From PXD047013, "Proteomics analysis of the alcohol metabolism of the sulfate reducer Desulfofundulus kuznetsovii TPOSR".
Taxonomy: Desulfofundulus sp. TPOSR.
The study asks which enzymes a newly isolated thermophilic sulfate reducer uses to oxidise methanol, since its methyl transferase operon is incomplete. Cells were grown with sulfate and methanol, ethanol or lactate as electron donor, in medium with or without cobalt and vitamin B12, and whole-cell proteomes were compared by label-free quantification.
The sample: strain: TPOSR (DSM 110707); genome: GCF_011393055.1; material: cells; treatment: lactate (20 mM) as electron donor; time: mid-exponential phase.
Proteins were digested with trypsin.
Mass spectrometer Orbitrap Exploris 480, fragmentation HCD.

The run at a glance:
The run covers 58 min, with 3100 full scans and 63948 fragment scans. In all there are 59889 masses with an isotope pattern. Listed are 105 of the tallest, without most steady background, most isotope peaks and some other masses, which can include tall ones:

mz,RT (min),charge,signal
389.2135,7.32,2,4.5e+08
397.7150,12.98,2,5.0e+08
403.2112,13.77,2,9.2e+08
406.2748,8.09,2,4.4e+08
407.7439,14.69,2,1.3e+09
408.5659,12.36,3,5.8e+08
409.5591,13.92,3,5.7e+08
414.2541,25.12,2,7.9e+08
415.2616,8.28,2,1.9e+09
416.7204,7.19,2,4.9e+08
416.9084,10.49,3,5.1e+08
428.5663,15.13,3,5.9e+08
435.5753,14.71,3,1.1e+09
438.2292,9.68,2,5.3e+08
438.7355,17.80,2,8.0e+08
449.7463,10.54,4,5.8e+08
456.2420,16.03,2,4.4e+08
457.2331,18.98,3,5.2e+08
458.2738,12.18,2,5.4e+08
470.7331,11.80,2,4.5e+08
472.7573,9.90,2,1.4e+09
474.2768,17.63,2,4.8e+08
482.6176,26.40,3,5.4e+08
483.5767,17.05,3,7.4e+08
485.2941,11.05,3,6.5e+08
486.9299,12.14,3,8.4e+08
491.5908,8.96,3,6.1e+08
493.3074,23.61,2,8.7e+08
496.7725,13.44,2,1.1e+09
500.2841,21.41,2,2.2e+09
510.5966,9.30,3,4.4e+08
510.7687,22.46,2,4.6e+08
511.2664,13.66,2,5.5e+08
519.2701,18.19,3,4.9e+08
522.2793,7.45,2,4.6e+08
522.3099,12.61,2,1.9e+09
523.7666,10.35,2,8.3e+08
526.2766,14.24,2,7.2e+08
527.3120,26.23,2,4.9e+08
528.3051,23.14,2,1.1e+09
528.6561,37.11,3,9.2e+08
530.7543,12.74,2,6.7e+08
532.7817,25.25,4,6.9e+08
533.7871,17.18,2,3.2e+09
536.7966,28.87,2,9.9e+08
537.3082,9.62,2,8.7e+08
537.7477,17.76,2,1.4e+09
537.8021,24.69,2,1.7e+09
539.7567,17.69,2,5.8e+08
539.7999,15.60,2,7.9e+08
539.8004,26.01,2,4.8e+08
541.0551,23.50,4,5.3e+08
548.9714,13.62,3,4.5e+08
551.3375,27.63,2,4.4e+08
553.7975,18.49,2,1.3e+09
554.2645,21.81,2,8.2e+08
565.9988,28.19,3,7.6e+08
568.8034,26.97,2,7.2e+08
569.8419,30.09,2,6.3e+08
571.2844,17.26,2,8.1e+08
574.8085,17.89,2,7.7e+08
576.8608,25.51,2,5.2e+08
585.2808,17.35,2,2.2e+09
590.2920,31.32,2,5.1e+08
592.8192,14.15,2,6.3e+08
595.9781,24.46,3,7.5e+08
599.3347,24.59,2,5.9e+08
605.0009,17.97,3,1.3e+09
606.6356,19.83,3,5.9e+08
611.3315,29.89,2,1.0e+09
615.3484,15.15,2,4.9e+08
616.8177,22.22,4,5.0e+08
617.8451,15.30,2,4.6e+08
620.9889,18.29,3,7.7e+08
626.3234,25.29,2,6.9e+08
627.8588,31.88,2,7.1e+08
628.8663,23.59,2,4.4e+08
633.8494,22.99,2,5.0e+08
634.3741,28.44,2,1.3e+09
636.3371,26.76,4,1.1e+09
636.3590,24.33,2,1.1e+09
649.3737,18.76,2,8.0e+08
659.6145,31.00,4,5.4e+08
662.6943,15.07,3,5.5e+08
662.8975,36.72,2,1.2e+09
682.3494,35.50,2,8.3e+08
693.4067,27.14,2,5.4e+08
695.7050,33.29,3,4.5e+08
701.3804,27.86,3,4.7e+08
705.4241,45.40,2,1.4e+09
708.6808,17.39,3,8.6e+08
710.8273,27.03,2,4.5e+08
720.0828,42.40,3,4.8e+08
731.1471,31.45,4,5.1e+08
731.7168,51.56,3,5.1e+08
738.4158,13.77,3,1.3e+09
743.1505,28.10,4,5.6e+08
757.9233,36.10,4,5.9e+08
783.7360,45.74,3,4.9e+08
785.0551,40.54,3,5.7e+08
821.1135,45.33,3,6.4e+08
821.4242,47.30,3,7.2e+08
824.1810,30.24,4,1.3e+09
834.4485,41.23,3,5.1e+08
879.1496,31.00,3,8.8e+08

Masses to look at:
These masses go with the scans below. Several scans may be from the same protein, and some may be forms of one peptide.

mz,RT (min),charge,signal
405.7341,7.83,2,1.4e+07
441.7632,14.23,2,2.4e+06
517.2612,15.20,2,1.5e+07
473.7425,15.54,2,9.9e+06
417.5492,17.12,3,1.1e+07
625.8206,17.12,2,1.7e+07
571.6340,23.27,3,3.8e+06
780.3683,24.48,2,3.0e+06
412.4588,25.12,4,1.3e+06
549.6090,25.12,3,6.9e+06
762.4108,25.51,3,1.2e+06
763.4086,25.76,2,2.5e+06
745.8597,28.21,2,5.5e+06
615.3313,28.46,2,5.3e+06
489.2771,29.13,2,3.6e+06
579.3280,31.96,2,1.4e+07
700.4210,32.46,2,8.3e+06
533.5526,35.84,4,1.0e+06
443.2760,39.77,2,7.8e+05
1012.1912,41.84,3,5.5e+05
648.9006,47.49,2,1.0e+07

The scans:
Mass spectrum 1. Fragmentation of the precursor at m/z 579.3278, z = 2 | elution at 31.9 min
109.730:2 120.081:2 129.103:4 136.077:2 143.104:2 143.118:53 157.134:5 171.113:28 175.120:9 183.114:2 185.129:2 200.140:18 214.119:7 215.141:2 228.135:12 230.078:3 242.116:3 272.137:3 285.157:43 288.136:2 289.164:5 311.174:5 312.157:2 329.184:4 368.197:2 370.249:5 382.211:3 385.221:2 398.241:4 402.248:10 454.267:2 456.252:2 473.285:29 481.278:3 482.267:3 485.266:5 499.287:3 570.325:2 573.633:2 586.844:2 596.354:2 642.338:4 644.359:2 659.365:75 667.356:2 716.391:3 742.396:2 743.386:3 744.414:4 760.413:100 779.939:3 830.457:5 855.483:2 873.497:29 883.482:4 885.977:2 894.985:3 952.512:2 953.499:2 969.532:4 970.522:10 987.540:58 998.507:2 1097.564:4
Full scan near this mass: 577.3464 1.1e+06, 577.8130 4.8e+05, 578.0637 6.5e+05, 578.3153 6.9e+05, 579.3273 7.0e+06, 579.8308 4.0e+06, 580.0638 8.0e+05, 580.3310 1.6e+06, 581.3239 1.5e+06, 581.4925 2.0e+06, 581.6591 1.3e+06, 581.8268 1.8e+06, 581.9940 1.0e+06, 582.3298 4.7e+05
What each peak is: a2 at 143.118, internal AL-CO at 157.134, b2 at 171.113, y1 at 175.120, internal AL at 185.129, internal NL-CO at 200.140, internal VN at 214.119, internal LT at 215.141, internal NL at 228.135, y2-NH3 at 272.137, b3 at 285.157, internal TW at 288.136, y2 at 289.164, internal NLT-H2O at 311.174, internal NLT at 329.184, a4 at 370.249, y3-NH3 at 385.221, b4 at 398.241, y3 at 402.248, y4 at 473.285, b5-H2O at 481.278, b5-NH3 at 482.267, y8-H2O 2+ at 485.266, b5 at 499.287, precursor-H2O 2+ at 570.325, y5-NH3 at 642.338, y5 at 659.365, b6-H2O at 667.356, y6-H2O at 742.396, y6-NH3 at 743.386, y6 at 760.413, y7-H2O at 855.483, y7 at 873.497, y8-H2O at 969.532, y8-NH3 at 970.522, y8 at 987.540
Candidates:
1. AVNLTWALNR	0.99
Source protein: Methylthioribose-1-phosphate isomerase (mtnA, A0A6N7INX9, Desulfofundulus thermobenzoicus)

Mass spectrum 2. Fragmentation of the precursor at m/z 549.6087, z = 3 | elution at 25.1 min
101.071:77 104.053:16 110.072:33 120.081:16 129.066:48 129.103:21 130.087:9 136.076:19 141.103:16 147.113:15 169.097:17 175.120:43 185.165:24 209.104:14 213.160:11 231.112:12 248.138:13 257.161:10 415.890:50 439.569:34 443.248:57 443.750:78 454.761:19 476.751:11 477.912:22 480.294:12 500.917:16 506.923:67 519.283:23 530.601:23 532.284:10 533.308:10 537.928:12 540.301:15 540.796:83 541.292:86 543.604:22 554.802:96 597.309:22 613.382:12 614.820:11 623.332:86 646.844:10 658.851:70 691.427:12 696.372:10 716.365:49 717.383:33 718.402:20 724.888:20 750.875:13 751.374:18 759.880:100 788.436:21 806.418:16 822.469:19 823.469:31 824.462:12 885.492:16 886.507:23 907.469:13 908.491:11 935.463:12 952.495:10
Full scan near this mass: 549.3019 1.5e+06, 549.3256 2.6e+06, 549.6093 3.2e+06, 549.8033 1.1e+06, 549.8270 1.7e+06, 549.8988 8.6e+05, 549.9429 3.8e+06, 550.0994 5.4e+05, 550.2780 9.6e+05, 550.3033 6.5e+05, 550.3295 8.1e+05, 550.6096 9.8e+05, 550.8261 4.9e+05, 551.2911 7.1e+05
What each peak is: a2 at 101.071, imm M at 104.053, imm H at 110.072, imm F at 120.081, b2 at 129.066, y1 at 175.120, internal LV-CO at 185.165, internal AH at 209.104, internal LV at 213.160, y7 2+ at 454.761, y12 3+ at 477.912, y13 3+ at 506.923, y8 2+ at 519.283, y14 3+ at 530.601, precursor-H2O 3+ at 543.604, y9 2+ at 554.802, y5-NH3 at 613.382, y10-NH3 2+ at 614.820, y10 2+ at 623.332, y11 2+ at 658.851, y12 2+ at 716.365, y13-H2O 2+ at 750.875, y13-NH3 2+ at 751.374, y13 2+ at 759.880
Candidates:
1. GASDAHAEFMSLVRR	0.99
Source protein: M18 family aminopeptidase (SAMN02745219_00808, A0A1M6D3I5, Desulfofundulus thermosubterraneus)

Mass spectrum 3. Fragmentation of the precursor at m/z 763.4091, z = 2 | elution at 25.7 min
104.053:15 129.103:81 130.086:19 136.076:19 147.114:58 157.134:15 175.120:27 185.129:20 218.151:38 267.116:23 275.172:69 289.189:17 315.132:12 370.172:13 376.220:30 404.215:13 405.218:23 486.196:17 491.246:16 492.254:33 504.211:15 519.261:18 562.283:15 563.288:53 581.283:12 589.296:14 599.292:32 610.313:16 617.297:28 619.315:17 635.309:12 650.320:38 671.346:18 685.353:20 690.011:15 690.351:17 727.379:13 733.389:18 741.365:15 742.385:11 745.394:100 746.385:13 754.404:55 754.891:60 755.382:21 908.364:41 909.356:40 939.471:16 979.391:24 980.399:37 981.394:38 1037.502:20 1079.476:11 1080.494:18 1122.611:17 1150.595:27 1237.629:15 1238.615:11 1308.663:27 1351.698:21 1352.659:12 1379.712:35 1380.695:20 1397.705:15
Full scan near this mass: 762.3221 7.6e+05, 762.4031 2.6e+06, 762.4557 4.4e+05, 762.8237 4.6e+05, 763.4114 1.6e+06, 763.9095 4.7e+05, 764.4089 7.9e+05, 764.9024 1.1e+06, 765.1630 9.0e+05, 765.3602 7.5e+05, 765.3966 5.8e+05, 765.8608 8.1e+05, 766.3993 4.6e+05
What each peak is: y1-H2O at 129.103, y1-NH3 at 130.086, imm Y at 136.076, y1 at 147.114, a2 at 157.134, b2 at 185.129, y2 at 218.151, y3 at 289.189, y4 at 376.220, b8 2+ at 519.261, b10-H2O 2+ at 610.313, b10 2+ at 619.315, y11 2+ at 671.346, b12 2+ at 690.351, precursor-H2O 2+ at 754.404, precursor-NH3 2+ at 754.891, b8 at 1037.502, b9 at 1150.595, b10 at 1237.629, b11 at 1308.663, a12 at 1351.698, b12 at 1379.712
Candidates:
1. LAEEYRQFISAAK	0.99
Source protein: M18 family aminopeptidase (SAMN02745219_00808, A0A1M6D3I5, Desulfofundulus thermosubterraneus)

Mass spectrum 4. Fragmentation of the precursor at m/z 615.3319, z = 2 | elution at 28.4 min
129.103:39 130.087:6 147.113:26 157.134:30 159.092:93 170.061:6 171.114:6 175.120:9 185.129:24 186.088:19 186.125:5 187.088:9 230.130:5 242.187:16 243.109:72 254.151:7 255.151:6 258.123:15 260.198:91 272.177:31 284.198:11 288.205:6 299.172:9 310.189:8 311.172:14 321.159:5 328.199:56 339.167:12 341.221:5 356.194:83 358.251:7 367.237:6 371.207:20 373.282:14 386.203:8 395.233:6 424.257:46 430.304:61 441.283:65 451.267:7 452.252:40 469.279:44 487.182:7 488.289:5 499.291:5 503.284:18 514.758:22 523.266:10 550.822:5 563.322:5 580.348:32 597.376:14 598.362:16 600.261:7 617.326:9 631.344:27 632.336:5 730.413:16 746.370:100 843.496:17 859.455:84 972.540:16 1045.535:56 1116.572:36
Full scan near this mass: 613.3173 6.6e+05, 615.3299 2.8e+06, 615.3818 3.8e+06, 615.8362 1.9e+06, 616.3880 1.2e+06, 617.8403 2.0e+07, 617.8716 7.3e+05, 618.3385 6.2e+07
What each peak is: y1-H2O at 129.103, y1-NH3 at 130.087, y1 at 147.113, a2 at 157.134, imm W at 159.092, b2 at 185.129, internal QG at 186.088, internal AW-CO at 230.130, y2-H2O at 242.187, internal QGG at 243.109, internal AW at 258.123, y2 at 260.198, b3 at 371.207, y5 at 503.284, y9-NH3 2+ at 514.758, y9 2+ at 523.266, y6 at 631.344, y7 at 746.370, y8 at 859.455, y9 at 1045.535, y10 at 1116.572
Candidates:
1. IAWIDQGGEIK	0.99
Source protein: Looped-hinge helix DNA binding domain-containing protein, AbrB family (SAMN02745219_00239, A0A1M6AQT2, Desulfofundulus thermosubterraneus)

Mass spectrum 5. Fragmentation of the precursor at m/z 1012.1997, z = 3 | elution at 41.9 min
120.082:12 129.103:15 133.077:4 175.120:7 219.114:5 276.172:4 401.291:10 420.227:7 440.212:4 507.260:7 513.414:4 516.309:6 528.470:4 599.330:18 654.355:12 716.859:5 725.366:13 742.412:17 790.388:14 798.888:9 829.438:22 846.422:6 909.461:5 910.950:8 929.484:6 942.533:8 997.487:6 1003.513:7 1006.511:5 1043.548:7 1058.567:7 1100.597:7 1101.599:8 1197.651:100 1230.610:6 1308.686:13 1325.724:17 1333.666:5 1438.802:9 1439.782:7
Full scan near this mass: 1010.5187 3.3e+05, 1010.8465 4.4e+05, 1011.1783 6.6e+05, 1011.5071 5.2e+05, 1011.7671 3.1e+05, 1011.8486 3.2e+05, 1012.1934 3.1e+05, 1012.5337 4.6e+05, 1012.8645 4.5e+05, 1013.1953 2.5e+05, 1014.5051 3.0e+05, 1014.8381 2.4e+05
What each peak is: imm F at 120.082, y1 at 175.120, internal FK at 276.172, y3 at 401.291, b4 at 420.227, b5 at 507.260, y4 at 516.309, y11 2+ at 599.330, y12-H2O 2+ at 654.355, b14-NH3 2+ at 716.859, b14 2+ at 725.366, y6 at 742.412, b15-NH3 2+ at 790.388, b15 2+ at 798.888, y7 at 829.438, b16-H2O 2+ at 846.422, b17-NH3 2+ at 910.950, b9 at 929.484, y8 at 942.533, precursor-NH3 3+ at 1006.511, y10 at 1100.597, y10 iso1 at 1101.599, y11 at 1197.651, y12-NH3 at 1308.686, y12 at 1325.724, y13 at 1438.802
Candidates:
1. GSFKSPPEVGTTNFFIQPGTISPEDLIR	0.90
Source protein: PmbA protein (SAMN02745219_01742, A0A1M6GI57, Desulfofundulus thermosubterraneus)

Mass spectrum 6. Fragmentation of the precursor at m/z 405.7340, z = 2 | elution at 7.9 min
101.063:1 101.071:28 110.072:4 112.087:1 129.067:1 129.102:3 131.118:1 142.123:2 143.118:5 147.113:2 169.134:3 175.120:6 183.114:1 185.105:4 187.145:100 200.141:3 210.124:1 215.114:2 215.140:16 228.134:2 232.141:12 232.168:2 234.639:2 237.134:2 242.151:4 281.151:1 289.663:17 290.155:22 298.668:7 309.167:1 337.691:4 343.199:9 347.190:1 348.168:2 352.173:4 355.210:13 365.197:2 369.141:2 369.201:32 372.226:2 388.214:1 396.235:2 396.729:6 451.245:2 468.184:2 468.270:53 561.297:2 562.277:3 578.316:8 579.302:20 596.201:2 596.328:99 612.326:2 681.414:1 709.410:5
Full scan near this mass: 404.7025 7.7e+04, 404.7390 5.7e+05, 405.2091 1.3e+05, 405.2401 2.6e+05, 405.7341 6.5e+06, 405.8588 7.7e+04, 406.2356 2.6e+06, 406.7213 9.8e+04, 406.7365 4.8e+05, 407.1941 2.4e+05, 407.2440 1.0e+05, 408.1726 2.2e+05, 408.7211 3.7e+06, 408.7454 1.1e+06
What each peak is: imm Q at 101.071, imm H at 110.072, imm R-NH3 at 112.087, y1 at 175.120, a2 at 187.145, internal QV-CO at 200.141, y2-NH3 at 215.114, b2 at 215.140, internal QV at 228.134, y2 at 232.141, y4 2+ at 234.639, internal VH at 237.134, internal LQ at 242.151, y5-NH3 2+ at 290.155, y5 2+ at 298.668, b3 at 343.199, y3-NH3 at 352.173, y6 2+ at 355.210, internal QVH at 365.197, y3 at 369.201, precursor-H2O 2+ at 396.729, y4-NH3 at 451.245, y4 at 468.270, y5-NH3 at 579.302, y5 at 596.328, y6 at 709.410
Candidates:
1. TLQVHGR	0.99
Source protein: Selenocysteine-specific elongation factor (SAMN02745219_02517, A0A1M6J5V9, Desulfofundulus thermosubterraneus)

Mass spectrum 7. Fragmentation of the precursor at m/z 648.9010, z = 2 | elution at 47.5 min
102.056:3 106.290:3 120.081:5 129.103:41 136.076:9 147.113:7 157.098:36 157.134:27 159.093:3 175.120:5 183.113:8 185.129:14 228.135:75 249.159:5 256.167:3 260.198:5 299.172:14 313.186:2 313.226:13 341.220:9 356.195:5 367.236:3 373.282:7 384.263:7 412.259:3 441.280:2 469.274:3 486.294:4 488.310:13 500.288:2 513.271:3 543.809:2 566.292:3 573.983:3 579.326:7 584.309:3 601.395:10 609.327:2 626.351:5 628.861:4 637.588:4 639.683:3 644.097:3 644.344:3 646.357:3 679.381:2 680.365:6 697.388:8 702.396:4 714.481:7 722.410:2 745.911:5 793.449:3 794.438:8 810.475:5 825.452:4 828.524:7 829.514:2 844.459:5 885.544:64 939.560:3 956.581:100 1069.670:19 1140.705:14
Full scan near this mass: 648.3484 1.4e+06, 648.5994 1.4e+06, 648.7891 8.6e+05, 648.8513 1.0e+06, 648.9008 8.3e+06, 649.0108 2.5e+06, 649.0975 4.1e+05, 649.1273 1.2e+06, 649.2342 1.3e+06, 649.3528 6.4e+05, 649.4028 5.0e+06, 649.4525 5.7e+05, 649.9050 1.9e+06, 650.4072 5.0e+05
What each peak is: a2 at 129.103, y1 at 147.113, b2 at 157.098, internal AI-CO at 157.134, internal AI at 185.129, b3 at 228.135, internal AIA at 256.167, y2 at 260.198, internal AIAG at 313.186, a4 at 313.226, b4 at 341.220, internal IAGN at 356.195, y3 at 373.282, a5 at 384.263, b5 at 412.259, b6 at 469.274, y4 at 488.310, b7-NH3 at 566.292, y5 at 601.395, b8-NH3 at 679.381, y6 at 714.481, y7 at 828.524, y8 at 885.544, y9-NH3 at 939.560, y9 at 956.581, y10 at 1069.670, y11 at 1140.705
Candidates:
1. GVAIAGNLLDLLK	0.99
Source protein: PmbA protein (SAMN02745219_01742, A0A1M6GI57, Desulfofundulus thermosubterraneus)

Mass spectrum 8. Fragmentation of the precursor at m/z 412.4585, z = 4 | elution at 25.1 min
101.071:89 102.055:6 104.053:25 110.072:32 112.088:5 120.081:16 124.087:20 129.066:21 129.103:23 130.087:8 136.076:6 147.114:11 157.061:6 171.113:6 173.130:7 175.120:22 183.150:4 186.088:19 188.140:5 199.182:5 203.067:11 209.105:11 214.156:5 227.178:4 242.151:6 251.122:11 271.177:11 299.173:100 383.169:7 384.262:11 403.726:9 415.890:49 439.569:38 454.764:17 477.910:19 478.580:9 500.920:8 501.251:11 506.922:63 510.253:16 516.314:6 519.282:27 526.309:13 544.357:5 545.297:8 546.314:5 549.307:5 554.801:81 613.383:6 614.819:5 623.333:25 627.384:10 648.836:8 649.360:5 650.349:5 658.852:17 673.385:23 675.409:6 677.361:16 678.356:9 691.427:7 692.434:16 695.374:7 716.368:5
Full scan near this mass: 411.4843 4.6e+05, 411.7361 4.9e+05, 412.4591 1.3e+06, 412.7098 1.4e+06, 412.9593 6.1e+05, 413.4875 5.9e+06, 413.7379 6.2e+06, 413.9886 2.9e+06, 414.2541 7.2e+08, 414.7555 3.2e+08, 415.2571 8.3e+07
The same neutral mass as scan 2, at another charge and at about the same time. Recurring here: scan 2's y7 2+, y8 2+, y9 2+, y10 2+, y11 2+, y12 2+, y12 3+ and y13 3+.
What each peak is: a2 at 101.071, imm E at 102.055, imm M at 104.053, imm H at 110.072, imm R-NH3 at 112.088, imm F at 120.081, b2 at 129.066, y1 at 175.120, internal SD at 203.067, internal AH at 209.105, y10 3+ at 415.890, y11 3+ at 439.569, y7 2+ at 454.764, y12 3+ at 477.910, y13 3+ at 506.922, y8 2+ at 519.282, y9 2+ at 554.801, y5-NH3 at 613.383, y10-NH3 2+ at 614.819, y10 2+ at 623.333, y11 2+ at 658.852, y12 2+ at 716.368
Candidates:
1. GASDAHAEFMSLVRR	0.99
Source protein: M18 family aminopeptidase (SAMN02745219_00808, A0A1M6D3I5, Desulfofundulus thermosubterraneus)

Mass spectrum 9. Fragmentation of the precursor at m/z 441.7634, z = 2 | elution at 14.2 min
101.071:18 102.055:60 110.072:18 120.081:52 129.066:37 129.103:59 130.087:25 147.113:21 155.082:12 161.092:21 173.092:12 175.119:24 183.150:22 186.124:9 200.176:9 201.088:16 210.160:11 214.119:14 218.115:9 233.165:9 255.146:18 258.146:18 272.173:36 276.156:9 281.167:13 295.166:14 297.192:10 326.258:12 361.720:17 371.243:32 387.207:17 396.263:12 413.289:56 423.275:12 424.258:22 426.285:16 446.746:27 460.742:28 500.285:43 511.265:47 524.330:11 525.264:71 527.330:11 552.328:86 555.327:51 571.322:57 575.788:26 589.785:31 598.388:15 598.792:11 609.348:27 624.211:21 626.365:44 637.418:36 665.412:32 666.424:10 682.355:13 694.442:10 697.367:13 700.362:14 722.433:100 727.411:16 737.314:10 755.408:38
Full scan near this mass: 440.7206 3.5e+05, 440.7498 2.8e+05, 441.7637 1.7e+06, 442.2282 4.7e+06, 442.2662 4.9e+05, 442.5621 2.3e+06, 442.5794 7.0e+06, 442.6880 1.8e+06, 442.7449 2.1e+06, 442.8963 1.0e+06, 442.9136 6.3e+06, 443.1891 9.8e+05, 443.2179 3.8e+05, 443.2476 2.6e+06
What each peak is: y2 at 161.092, y3 at 218.115, b8 2+ at 361.720, a6 at 524.330, b6 at 552.328, a7 at 637.418, b7 at 665.412, a8 at 694.442, b8 at 722.433
Candidates:
1. VRGAPAIGAA	0.35
2. something unlisted	0.65
Source protein: Methylthioribose-1-phosphate isomerase (mtnA, A0A6N7INX9, Desulfofundulus thermobenzoicus), if the peptide is right

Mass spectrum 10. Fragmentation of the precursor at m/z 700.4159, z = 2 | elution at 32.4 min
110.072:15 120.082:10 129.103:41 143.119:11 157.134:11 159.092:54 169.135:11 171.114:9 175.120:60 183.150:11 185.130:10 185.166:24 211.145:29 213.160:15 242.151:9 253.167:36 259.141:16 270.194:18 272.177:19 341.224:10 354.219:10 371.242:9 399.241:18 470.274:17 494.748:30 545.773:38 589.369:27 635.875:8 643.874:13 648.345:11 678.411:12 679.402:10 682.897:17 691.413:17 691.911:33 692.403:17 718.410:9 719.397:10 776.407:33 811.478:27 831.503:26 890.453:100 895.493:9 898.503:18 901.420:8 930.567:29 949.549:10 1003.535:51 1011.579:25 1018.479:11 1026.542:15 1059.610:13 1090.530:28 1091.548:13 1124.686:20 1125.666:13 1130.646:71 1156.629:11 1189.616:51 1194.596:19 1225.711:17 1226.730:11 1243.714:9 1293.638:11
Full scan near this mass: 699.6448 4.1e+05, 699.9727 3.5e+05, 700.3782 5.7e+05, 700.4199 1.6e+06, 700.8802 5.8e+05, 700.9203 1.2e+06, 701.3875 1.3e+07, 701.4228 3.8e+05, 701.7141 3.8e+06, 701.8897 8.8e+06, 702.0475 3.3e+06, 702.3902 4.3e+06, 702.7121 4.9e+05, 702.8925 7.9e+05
What each peak is: y1 at 175.120, b2-NH3 at 253.167, y2-NH3 at 259.141, b2 at 270.194, y3-H2O at 371.242, b4 at 470.274, y5 at 589.369, y11 2+ at 643.874, precursor-H2O 2+ at 691.413, precursor-NH3 2+ at 691.911, y6 at 718.410, b7 at 811.478, y7 at 831.503, b8 at 898.503, y8 at 930.567, b9 at 1011.579, y9 at 1059.610, b10 at 1124.686, y10 at 1130.646, b11 at 1225.711
Candidates:
1. LRAEVIESLLTR	0.90
Source protein: Selenocysteine-specific elongation factor (SAMN02745219_02517, A0A1M6J5V9, Desulfofundulus thermosubterraneus)

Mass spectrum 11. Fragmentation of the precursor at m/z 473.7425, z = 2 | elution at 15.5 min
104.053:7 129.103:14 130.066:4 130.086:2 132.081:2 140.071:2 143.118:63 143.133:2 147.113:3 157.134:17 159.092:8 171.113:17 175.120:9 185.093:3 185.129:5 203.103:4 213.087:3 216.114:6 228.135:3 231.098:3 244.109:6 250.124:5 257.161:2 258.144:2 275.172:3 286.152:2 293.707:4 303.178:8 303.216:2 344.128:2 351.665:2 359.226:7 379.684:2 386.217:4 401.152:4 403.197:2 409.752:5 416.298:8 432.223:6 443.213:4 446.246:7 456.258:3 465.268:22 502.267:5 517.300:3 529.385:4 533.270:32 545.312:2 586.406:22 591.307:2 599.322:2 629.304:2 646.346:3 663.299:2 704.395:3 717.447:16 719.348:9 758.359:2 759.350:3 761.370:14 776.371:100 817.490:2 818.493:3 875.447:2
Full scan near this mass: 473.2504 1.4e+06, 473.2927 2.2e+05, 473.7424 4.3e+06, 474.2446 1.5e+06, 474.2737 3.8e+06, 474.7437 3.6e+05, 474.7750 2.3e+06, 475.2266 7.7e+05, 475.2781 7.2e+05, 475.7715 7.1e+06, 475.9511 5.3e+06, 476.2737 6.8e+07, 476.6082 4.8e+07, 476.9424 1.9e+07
What each peak is: a2 at 143.118, imm W at 159.092, b2 at 171.113, y1 at 175.120, internal GW-CO at 216.114, b3 at 228.135, internal GW at 244.109, y2-NH3 at 286.152, y2 at 303.178, y5-NH3 2+ at 351.665, y6-H2O 2+ at 379.684, y3 at 432.223, y4 at 533.270, y5 at 719.348, y6-H2O at 758.359, y6-NH3 at 759.350, y6 at 776.371, y7 at 875.447
Candidates:
1. AVGWTEQR	0.99
Source protein: Antitoxin HicB (SAMN02745219_01912, A0A1M6H3H6, Desulfofundulus thermosubterraneus)
Likely interfering peptide: ETMGLLKR (2+), giving b2 at 231.098, y2 at 303.216, y3 at 416.298, y4 at 529.385, y5 at 586.406, y6 at 717.447, y7 at 818.493

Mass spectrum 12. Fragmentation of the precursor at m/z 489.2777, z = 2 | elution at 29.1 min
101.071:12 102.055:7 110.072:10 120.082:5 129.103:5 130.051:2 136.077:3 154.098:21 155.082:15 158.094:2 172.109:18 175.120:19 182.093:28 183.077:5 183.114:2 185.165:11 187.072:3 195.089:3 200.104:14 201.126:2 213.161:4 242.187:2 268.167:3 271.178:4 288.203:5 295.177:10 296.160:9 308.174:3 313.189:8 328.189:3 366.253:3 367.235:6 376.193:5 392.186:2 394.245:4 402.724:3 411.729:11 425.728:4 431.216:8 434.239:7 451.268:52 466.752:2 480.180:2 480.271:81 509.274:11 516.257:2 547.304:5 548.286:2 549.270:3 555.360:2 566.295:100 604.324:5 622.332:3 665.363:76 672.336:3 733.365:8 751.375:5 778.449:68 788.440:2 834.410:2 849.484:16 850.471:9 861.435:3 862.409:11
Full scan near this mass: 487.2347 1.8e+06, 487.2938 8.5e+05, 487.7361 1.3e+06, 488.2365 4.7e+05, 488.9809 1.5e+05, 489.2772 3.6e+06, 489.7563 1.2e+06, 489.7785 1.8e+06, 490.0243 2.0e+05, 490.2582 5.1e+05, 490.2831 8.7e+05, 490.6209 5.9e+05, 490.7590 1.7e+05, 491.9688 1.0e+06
What each peak is: a1 at 101.071, imm Y at 136.077, y1-NH3 at 158.094, a2 at 172.109, y1 at 175.120, b2-H2O at 182.093, b2-NH3 at 183.077, internal LV-CO at 185.165, b2 at 200.104, internal LV at 213.161, y2-NH3 at 271.178, y2 at 288.203, b3-H2O at 295.177, b3-NH3 at 296.160, b3 at 313.189, internal LVD at 328.189, internal DYL at 392.186, b4-H2O at 394.245, y3-NH3 at 434.239, y3 at 451.268, precursor-H2O 2+ at 480.271, b5-H2O at 509.274, y4-H2O at 548.286, y4-NH3 at 549.270, y4 at 566.295, y5 at 665.363, b6-H2O at 672.336, y6 at 778.449, y7 at 849.484
Candidates:
1. QALVDYLR	0.99
Source protein: Selenocysteine-specific elongation factor (SAMN02745219_02517, A0A1M6J5V9, Desulfofundulus thermosubterraneus)

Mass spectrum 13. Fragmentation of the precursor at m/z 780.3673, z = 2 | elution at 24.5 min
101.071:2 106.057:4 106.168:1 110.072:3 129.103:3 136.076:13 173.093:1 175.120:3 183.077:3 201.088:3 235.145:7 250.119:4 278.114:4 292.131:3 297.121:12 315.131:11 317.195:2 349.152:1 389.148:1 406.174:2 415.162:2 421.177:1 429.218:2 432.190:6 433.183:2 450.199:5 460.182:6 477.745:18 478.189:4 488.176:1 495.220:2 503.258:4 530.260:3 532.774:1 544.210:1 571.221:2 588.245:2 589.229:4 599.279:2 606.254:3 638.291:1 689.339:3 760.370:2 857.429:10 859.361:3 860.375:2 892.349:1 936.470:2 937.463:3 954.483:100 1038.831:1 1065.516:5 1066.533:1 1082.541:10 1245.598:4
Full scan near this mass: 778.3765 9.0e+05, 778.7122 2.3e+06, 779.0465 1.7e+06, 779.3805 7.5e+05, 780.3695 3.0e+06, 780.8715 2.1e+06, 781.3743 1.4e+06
What each peak is: imm Q at 101.071, imm Y at 136.076, a2 at 173.093, y1 at 175.120, b2-H2O at 183.077, b2 at 201.088, internal NY-CO at 250.119, internal NY at 278.114, internal YQ at 292.131, b3-H2O at 297.121, b3 at 315.131, y3 at 317.195, internal ANY at 349.152, internal NYQ at 406.174, y8 2+ at 429.218, b4-H2O at 460.182, y9 2+ at 477.745, y5 at 503.258, y10-H2O 2+ at 532.774, b5-H2O at 588.245, b5-NH3 at 589.229, b5 at 606.254, internal PPAWGE at 638.291, y6 at 689.339, y7 at 760.370, y8 at 857.429, y9-H2O at 936.470, y9-NH3 at 937.463, y9 at 954.483, y10-NH3 at 1065.516, y10 at 1082.541, y11 at 1245.598
Candidates:
1. EANYQPPAWGEAAR	0.99
Source protein: Selenocysteine-specific elongation factor (SAMN02745219_02517, A0A1M6J5V9, Desulfofundulus thermosubterraneus)

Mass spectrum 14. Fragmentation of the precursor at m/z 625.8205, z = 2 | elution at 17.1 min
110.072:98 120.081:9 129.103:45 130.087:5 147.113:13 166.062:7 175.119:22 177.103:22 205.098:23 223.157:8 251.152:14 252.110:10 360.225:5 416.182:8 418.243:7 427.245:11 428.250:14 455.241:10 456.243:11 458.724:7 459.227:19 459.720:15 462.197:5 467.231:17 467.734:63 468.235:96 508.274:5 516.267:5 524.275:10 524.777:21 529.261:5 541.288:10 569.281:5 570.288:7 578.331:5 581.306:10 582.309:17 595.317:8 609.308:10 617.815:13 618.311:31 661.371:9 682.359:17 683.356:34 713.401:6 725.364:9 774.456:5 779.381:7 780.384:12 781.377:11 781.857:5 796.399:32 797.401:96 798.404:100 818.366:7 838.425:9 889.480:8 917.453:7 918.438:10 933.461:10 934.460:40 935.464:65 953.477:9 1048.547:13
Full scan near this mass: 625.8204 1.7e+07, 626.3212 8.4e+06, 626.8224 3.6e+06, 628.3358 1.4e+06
What each peak is: imm H at 110.072, imm F at 120.081, y1 at 175.119, a2 at 177.103, b2 at 205.098, y4 at 418.243, a4 at 427.245, b4 at 455.241, b8-H2O 2+ at 458.724, y8 2+ at 467.231, a5 at 541.288, b5 at 569.281, y5 at 581.306, y6 at 682.359, y7 at 796.399, y8 at 933.461
Candidates:
1. GFLHNTYTAAR	0.99
Source protein: PmbA protein (SAMN02745219_01742, A0A1M6GI57, Desulfofundulus thermosubterraneus)

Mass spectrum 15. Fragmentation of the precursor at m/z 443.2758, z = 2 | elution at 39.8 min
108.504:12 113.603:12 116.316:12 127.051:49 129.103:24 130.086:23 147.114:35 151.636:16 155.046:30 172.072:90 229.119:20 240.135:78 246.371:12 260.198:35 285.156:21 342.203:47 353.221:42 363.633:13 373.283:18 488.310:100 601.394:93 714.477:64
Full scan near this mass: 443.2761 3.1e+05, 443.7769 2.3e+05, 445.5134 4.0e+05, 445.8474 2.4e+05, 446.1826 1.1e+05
Relative to scan 7, the neutral mass is about 411.25 Da lighter. Recurring here: that scan's y1, y2, y3, y4, y5 and y6.
What each peak is: y1-H2O at 129.103, y1-NH3 at 130.086, y1 at 147.114, b2-NH3 at 155.046, b2 at 172.072, internal LD at 229.119, y2 at 260.198, b3 at 285.156, internal LLD at 342.203, y3 at 373.283, y4 at 488.310, y5 at 601.394, y6 at 714.477
Candidates:
1. GNLLDLLK	0.99
Source protein: PmbA protein (SAMN02745219_01742, A0A1M6GI57, Desulfofundulus thermosubterraneus)

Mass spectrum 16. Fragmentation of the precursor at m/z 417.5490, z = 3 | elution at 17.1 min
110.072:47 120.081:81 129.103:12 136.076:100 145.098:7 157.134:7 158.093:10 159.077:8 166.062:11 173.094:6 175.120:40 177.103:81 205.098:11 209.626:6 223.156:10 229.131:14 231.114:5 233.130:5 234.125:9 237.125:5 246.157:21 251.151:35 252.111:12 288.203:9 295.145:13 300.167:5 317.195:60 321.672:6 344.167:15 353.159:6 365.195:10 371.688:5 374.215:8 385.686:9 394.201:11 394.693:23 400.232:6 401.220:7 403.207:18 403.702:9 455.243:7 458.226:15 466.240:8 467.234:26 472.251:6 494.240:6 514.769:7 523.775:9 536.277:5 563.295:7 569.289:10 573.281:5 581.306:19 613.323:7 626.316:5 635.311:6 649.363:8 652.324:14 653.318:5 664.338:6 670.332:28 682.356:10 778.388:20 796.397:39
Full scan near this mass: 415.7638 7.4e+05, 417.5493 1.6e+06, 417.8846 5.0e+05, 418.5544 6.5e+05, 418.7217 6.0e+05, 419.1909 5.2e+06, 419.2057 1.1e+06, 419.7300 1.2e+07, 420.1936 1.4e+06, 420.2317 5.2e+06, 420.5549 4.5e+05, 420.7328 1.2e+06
The same neutral mass as scan 14, in a different charge state and at about the same time. Recurring here: scan 14's b2, b4, b5, y1, y5, y6, y7 and y8 2+.
What each peak is: imm H at 110.072, imm F at 120.081, imm Y at 136.076, internal TA-CO at 145.098, y1-NH3 at 158.093, internal TA at 173.094, y1 at 175.120, a2 at 177.103, b2 at 205.098, y4 2+ at 209.626, internal LH-CO at 223.156, y2-NH3 at 229.131, y2 at 246.157, internal LH at 251.151, internal HN at 252.111, y3 at 317.195, internal HNT at 353.159, internal LHN at 365.195, y4-H2O at 400.232, y4-NH3 at 401.220, b4 at 455.243, y8-H2O 2+ at 458.226, internal LHNT at 466.240, y8 2+ at 467.234, b9-H2O 2+ at 494.240, y9-H2O 2+ at 514.769, y9 2+ at 523.775, y5-H2O at 563.295, b5 at 569.289, y5 at 581.306, b6-H2O at 652.324, y6-H2O at 664.338, b6 at 670.332, y6 at 682.356, y7-H2O at 778.388, y7 at 796.397
Candidates:
1. GFLHNTYTAAR	0.99
Source protein: PmbA protein (SAMN02745219_01742, A0A1M6GI57, Desulfofundulus thermosubterraneus)

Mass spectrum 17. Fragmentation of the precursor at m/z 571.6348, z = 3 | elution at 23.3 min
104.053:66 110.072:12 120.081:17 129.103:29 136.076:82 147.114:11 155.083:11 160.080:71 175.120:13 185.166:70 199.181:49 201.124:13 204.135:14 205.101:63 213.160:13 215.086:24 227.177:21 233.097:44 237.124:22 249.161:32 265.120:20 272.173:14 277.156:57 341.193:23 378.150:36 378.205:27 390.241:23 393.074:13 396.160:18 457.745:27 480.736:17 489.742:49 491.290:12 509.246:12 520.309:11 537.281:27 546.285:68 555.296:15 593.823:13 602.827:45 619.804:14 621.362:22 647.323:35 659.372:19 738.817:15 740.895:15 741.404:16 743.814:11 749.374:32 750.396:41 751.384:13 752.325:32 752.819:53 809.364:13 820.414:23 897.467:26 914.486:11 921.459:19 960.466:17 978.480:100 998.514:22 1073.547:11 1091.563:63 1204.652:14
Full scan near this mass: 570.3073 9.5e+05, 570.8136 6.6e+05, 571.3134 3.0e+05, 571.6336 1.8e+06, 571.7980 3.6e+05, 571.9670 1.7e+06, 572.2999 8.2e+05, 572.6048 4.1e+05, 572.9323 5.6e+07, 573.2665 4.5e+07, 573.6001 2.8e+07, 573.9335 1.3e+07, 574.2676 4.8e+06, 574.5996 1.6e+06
What each peak is: imm M at 104.053, imm H at 110.072, y1-H2O at 129.103, imm Y at 136.076, y1 at 147.114, internal LI-CO at 199.181, y2 at 204.135, a2 at 205.101, b2-H2O at 215.086, internal LI at 227.177, b2 at 233.097, internal TY-CO at 237.124, internal YL-CO at 249.161, internal TY at 265.120, internal YL at 277.156, y3 at 341.193, b3-H2O at 378.150, internal TYL at 378.205, internal YLI at 390.241, b3 at 396.160, y10-H2O 2+ at 480.736, y10 2+ at 489.742, internal TYLI at 491.290, b4 at 509.246, y5-H2O at 537.281, y11 2+ at 546.285, y5 at 555.296, y12-H2O 2+ at 593.823, y12 2+ at 602.827, y13 2+ at 659.372, y14 2+ at 740.895, y7 at 749.374, y8 at 820.414, y9 at 921.459, y10-H2O at 960.466, y10 at 978.480, y11-H2O at 1073.547, y11 at 1091.563, y12 at 1204.652
Candidates:
1. MTYLIIGTAGHVDHGK	0.99
Source protein: Selenocysteine-specific elongation factor (SAMN02745219_02517, A0A1M6J5V9, Desulfofundulus thermosubterraneus)

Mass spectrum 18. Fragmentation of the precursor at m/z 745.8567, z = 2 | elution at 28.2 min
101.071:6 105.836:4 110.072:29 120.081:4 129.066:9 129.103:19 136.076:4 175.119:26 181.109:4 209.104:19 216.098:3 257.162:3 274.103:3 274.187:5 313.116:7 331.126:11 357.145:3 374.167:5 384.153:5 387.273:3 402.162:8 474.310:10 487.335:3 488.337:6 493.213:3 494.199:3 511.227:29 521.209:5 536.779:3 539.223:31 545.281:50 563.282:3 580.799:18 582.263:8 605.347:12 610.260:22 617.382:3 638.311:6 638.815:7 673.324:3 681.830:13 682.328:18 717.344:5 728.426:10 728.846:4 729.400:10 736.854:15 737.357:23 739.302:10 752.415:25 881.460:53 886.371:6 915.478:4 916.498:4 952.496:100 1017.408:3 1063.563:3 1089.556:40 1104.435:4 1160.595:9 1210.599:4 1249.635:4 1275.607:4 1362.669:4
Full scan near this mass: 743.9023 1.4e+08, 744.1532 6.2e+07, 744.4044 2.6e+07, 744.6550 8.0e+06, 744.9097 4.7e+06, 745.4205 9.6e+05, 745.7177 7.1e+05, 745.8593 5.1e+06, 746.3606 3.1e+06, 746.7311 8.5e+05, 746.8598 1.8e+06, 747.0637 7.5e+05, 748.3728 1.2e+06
Compared with scan 2, this peptide measures about 156.11 Da lighter. Recurring here: that scan's b2 and y1. Moved by the same mass, divided by the ion's charge: that scan's y10 2+ to 545.281 (y9 2+ here), y11 2+ to 580.799 (y10 2+ here), y12 2+ to 638.311 (y11 2+ here), y13 2+ to 681.830 (y12 2+ here).
What each peak is: a2 at 101.071, imm H at 110.072, imm F at 120.081, b2 at 129.066, y1 at 175.119, internal AH-CO at 181.109, internal AH at 209.104, b3 at 216.098, y2-NH3 at 257.162, internal ASD at 274.103, y2 at 274.187, b4-H2O at 313.116, b4 at 331.126, a5 at 374.167, b5-H2O at 384.153, y3 at 387.273, b5 at 402.162, y4 at 474.310, a6 at 511.227, b6-H2O at 521.209, b6 at 539.223, y9 2+ at 545.281, y10 2+ at 580.799, a7 at 582.263, y5 at 605.347, b7 at 610.260, y11 2+ at 638.311, y11 2+ iso1 at 638.815, y12 2+ at 681.830, y12 2+ iso1 at 682.328, y13 2+ at 717.344, precursor-H2O 2+ at 736.854, precursor-H2O 2+ iso1 at 737.357, b8 at 739.302, y6 at 752.415, y7 at 881.460, b9 at 886.371, y8 at 952.496, b10 at 1017.408, y9 at 1089.556, b11 at 1104.435, y10 at 1160.595, y11 at 1275.607
Candidates:
1. GASDAHAEFMSLVR	0.99
Source protein: M18 family aminopeptidase (SAMN02745219_00808, A0A1M6D3I5, Desulfofundulus thermosubterraneus)

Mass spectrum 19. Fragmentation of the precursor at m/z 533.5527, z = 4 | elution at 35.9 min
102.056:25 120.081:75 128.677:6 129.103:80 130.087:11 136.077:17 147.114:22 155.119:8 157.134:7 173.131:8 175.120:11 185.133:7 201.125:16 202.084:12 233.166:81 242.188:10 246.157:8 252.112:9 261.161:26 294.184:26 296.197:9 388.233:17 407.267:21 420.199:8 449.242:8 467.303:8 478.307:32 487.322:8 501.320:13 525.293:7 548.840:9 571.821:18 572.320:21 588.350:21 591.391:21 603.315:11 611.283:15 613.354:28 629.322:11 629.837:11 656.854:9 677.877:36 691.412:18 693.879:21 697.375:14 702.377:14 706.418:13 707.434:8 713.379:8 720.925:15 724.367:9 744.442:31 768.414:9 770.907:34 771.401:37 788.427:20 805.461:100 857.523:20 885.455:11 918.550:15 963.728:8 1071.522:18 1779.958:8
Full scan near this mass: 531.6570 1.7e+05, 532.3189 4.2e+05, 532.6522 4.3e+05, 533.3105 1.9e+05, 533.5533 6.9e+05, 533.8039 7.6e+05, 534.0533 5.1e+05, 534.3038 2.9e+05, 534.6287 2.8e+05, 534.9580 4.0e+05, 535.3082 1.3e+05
What each peak is: imm E at 102.056, imm F at 120.081, y1-H2O at 129.103, y1-NH3 at 130.087, imm Y at 136.077, y1 at 147.114, a2 at 201.125, y2 at 294.184, y5 2+ at 296.197, y3 at 407.267, b8 2+ at 467.303, y4 at 478.307, b9 2+ at 548.840, y5 at 591.391, b10 2+ at 613.354, b11 2+ at 677.877, y6 at 706.418, b13 2+ at 770.907
Candidates:
1. LDLKPRPLYEEADLALFK	0.99
Source protein: M18 family aminopeptidase (SAMN02745219_00808, A0A1M6D3I5, Desulfofundulus thermosubterraneus)

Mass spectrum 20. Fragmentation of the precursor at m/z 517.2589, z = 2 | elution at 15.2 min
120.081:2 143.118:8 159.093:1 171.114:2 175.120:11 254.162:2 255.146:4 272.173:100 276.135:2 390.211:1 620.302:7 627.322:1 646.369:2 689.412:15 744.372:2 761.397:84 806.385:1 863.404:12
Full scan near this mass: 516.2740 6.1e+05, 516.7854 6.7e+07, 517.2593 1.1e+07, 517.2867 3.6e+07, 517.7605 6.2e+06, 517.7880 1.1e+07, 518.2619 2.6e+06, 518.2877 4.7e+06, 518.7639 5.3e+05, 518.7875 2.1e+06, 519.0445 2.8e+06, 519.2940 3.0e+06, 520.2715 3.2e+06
Against scan 11, the neutral mass is about 87.03 Da heavier. Recurring here: that scan's b2. Shifted by that mass: scan 11's y2 to 390.211 (y3 here), y4 to 620.302 (y5 here), y5 to 806.385 (y6 here), y6 to 863.404 (y7 here).
What each peak is: a2 at 143.118, imm W at 159.093, b2 at 171.114, y3 at 390.211, y5 at 620.302, y6 at 806.385, y7 at 863.404
Candidates:
1. AVGWTEQRS	0.90
Source protein: Antitoxin HicB (SAMN02745219_01912, A0A1M6H3H6, Desulfofundulus thermosubterraneus)

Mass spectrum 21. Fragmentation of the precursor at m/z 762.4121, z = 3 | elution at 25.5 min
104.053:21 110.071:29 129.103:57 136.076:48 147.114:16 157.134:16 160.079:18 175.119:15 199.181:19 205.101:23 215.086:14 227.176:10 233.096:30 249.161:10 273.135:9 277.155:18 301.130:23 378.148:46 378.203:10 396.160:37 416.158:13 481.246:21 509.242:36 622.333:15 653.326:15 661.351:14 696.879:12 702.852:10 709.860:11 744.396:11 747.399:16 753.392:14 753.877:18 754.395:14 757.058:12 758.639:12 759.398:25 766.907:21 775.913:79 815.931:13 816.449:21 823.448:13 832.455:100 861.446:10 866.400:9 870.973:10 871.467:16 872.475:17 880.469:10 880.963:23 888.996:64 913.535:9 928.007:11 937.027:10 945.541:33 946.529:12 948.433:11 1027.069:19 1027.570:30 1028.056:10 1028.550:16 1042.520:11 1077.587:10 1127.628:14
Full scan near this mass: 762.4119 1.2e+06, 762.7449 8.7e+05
Against scan 17, the neutral mass is about 572.33 Da heavier. The peaks in common include that scan's b2, b3, b4 and y1. Moved by the same mass, divided by the ion's charge: that scan's y3 to 913.535 (y8 here), y5 to 1127.628 (y10 here), y10 2+ to 775.913 (y15 2+ here), y11 2+ to 832.455 (y16 2+ here), y12 2+ to 888.996 (y17 2+ here).
What each peak is: imm M at 104.053, imm H at 110.071, y1-H2O at 129.103, imm Y at 136.076, y1 at 147.114, internal LI-CO at 199.181, a2 at 205.101, b2-H2O at 215.086, internal LI at 227.176, b2 at 233.096, internal YL-CO at 249.161, internal YL at 277.155, b3-H2O at 378.148, internal TYL at 378.203, b3 at 396.160, a4 at 481.246, b4 at 509.242, b5 at 622.333, y12 2+ at 661.351, y13 2+ at 696.879, y14 2+ at 747.399, y15-H2O 2+ at 766.907, y15 2+ at 775.913, y16-H2O 2+ at 823.448, y16 2+ at 832.455, y17-NH3 2+ at 880.469, y17 2+ at 888.996, y8 at 913.535, y18-NH3 2+ at 937.027, y18 2+ at 945.541, y19 2+ at 1027.069, y19 2+ iso1 at 1027.570, y9 at 1028.550, y20 2+ at 1077.587, y10 at 1127.628
Candidates:
1. MTYLIIGTAGHVDHGKTMLVK	0.99
Source protein: Selenocysteine-specific elongation factor (SAMN02745219_02517, A0A1M6J5V9, Desulfofundulus thermosubterraneus)

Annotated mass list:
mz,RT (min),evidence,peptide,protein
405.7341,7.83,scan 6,TLQVHGR,Selenocysteine-specific elongation factor (A0A1M6J5V9)
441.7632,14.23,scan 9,VRGAPAIGAA (only a guess),"mtnA, if the peptide is right"
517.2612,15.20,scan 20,AVGWTEQRS,Antitoxin HicB (A0A1M6H3H6)
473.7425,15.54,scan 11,AVGWTEQR,Antitoxin HicB (A0A1M6H3H6)
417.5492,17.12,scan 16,GFLHNTYTAAR,PmbA protein (A0A1M6GI57)
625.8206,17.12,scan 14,GFLHNTYTAAR,PmbA protein (A0A1M6GI57)
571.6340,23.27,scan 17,MTYLIIGTAGHVDHGK,Selenocysteine-specific elongation factor (A0A1M6J5V9)
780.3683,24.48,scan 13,EANYQPPAWGEAAR,Selenocysteine-specific elongation factor (A0A1M6J5V9)
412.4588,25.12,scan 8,GASDAHAEFMSLVRR,M18 family aminopeptidase (A0A1M6D3I5)
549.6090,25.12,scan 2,GASDAHAEFMSLVRR,M18 family aminopeptidase (A0A1M6D3I5)
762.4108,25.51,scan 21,MTYLIIGTAGHVDHGKTMLVK,Selenocysteine-specific elongation factor (A0A1M6J5V9)
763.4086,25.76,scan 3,LAEEYRQFISAAK,M18 family aminopeptidase (A0A1M6D3I5)
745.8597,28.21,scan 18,GASDAHAEFMSLVR,M18 family aminopeptidase (A0A1M6D3I5)
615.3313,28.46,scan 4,IAWIDQGGEIK,"Looped-hinge helix DNA binding domain-containing protein, AbrB family (A0A1M6AQT2)"
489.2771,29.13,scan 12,QALVDYLR,Selenocysteine-specific elongation factor (A0A1M6J5V9)
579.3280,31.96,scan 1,AVNLTWALNR,mtnA
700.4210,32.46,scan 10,LRAEVIESLLTR,Selenocysteine-specific elongation factor (A0A1M6J5V9)
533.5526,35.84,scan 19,LDLKPRPLYEEADLALFK,M18 family aminopeptidase (A0A1M6D3I5)
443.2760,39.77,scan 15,GNLLDLLK,PmbA protein (A0A1M6GI57)
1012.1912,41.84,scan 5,GSFKSPPEVGTTNFFIQPGTISPEDLIR,PmbA protein (A0A1M6GI57)
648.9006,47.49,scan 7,GVAIAGNLLDLLK,PmbA protein (A0A1M6GI57)

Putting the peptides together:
- Scans 2, 3, 8, 18 and 19: 4 peptides of M18 family aminopeptidase (SAMN02745219_00808, A0A1M6D3I5, Desulfofundulus thermosubterraneus). These scans cover residues 29-41, 109-126 and 379-393 of its 464 residues.
- Scans 5, 7, 14, 15 and 16: 4 peptides of PmbA protein (SAMN02745219_01742, A0A1M6GI57, Desulfofundulus thermosubterraneus). These scans cover residues 311-321, 333-360 and 404-416 of its 446 residues.
- Scans 6, 10, 12, 13, 17 and 21: 6 peptides of Selenocysteine-specific elongation factor (SAMN02745219_02517, A0A1M6J5V9, Desulfofundulus thermosubterraneus). These scans cover residues 1-21, 225-231, 363-374, 528-541 and 582-589 of its 642 residues.
- Scans 11 and 20: 2 peptides of Antitoxin HicB (SAMN02745219_01912, A0A1M6H3H6, Desulfofundulus thermosubterraneus). These scans cover residues 113-121 of its 121 residues.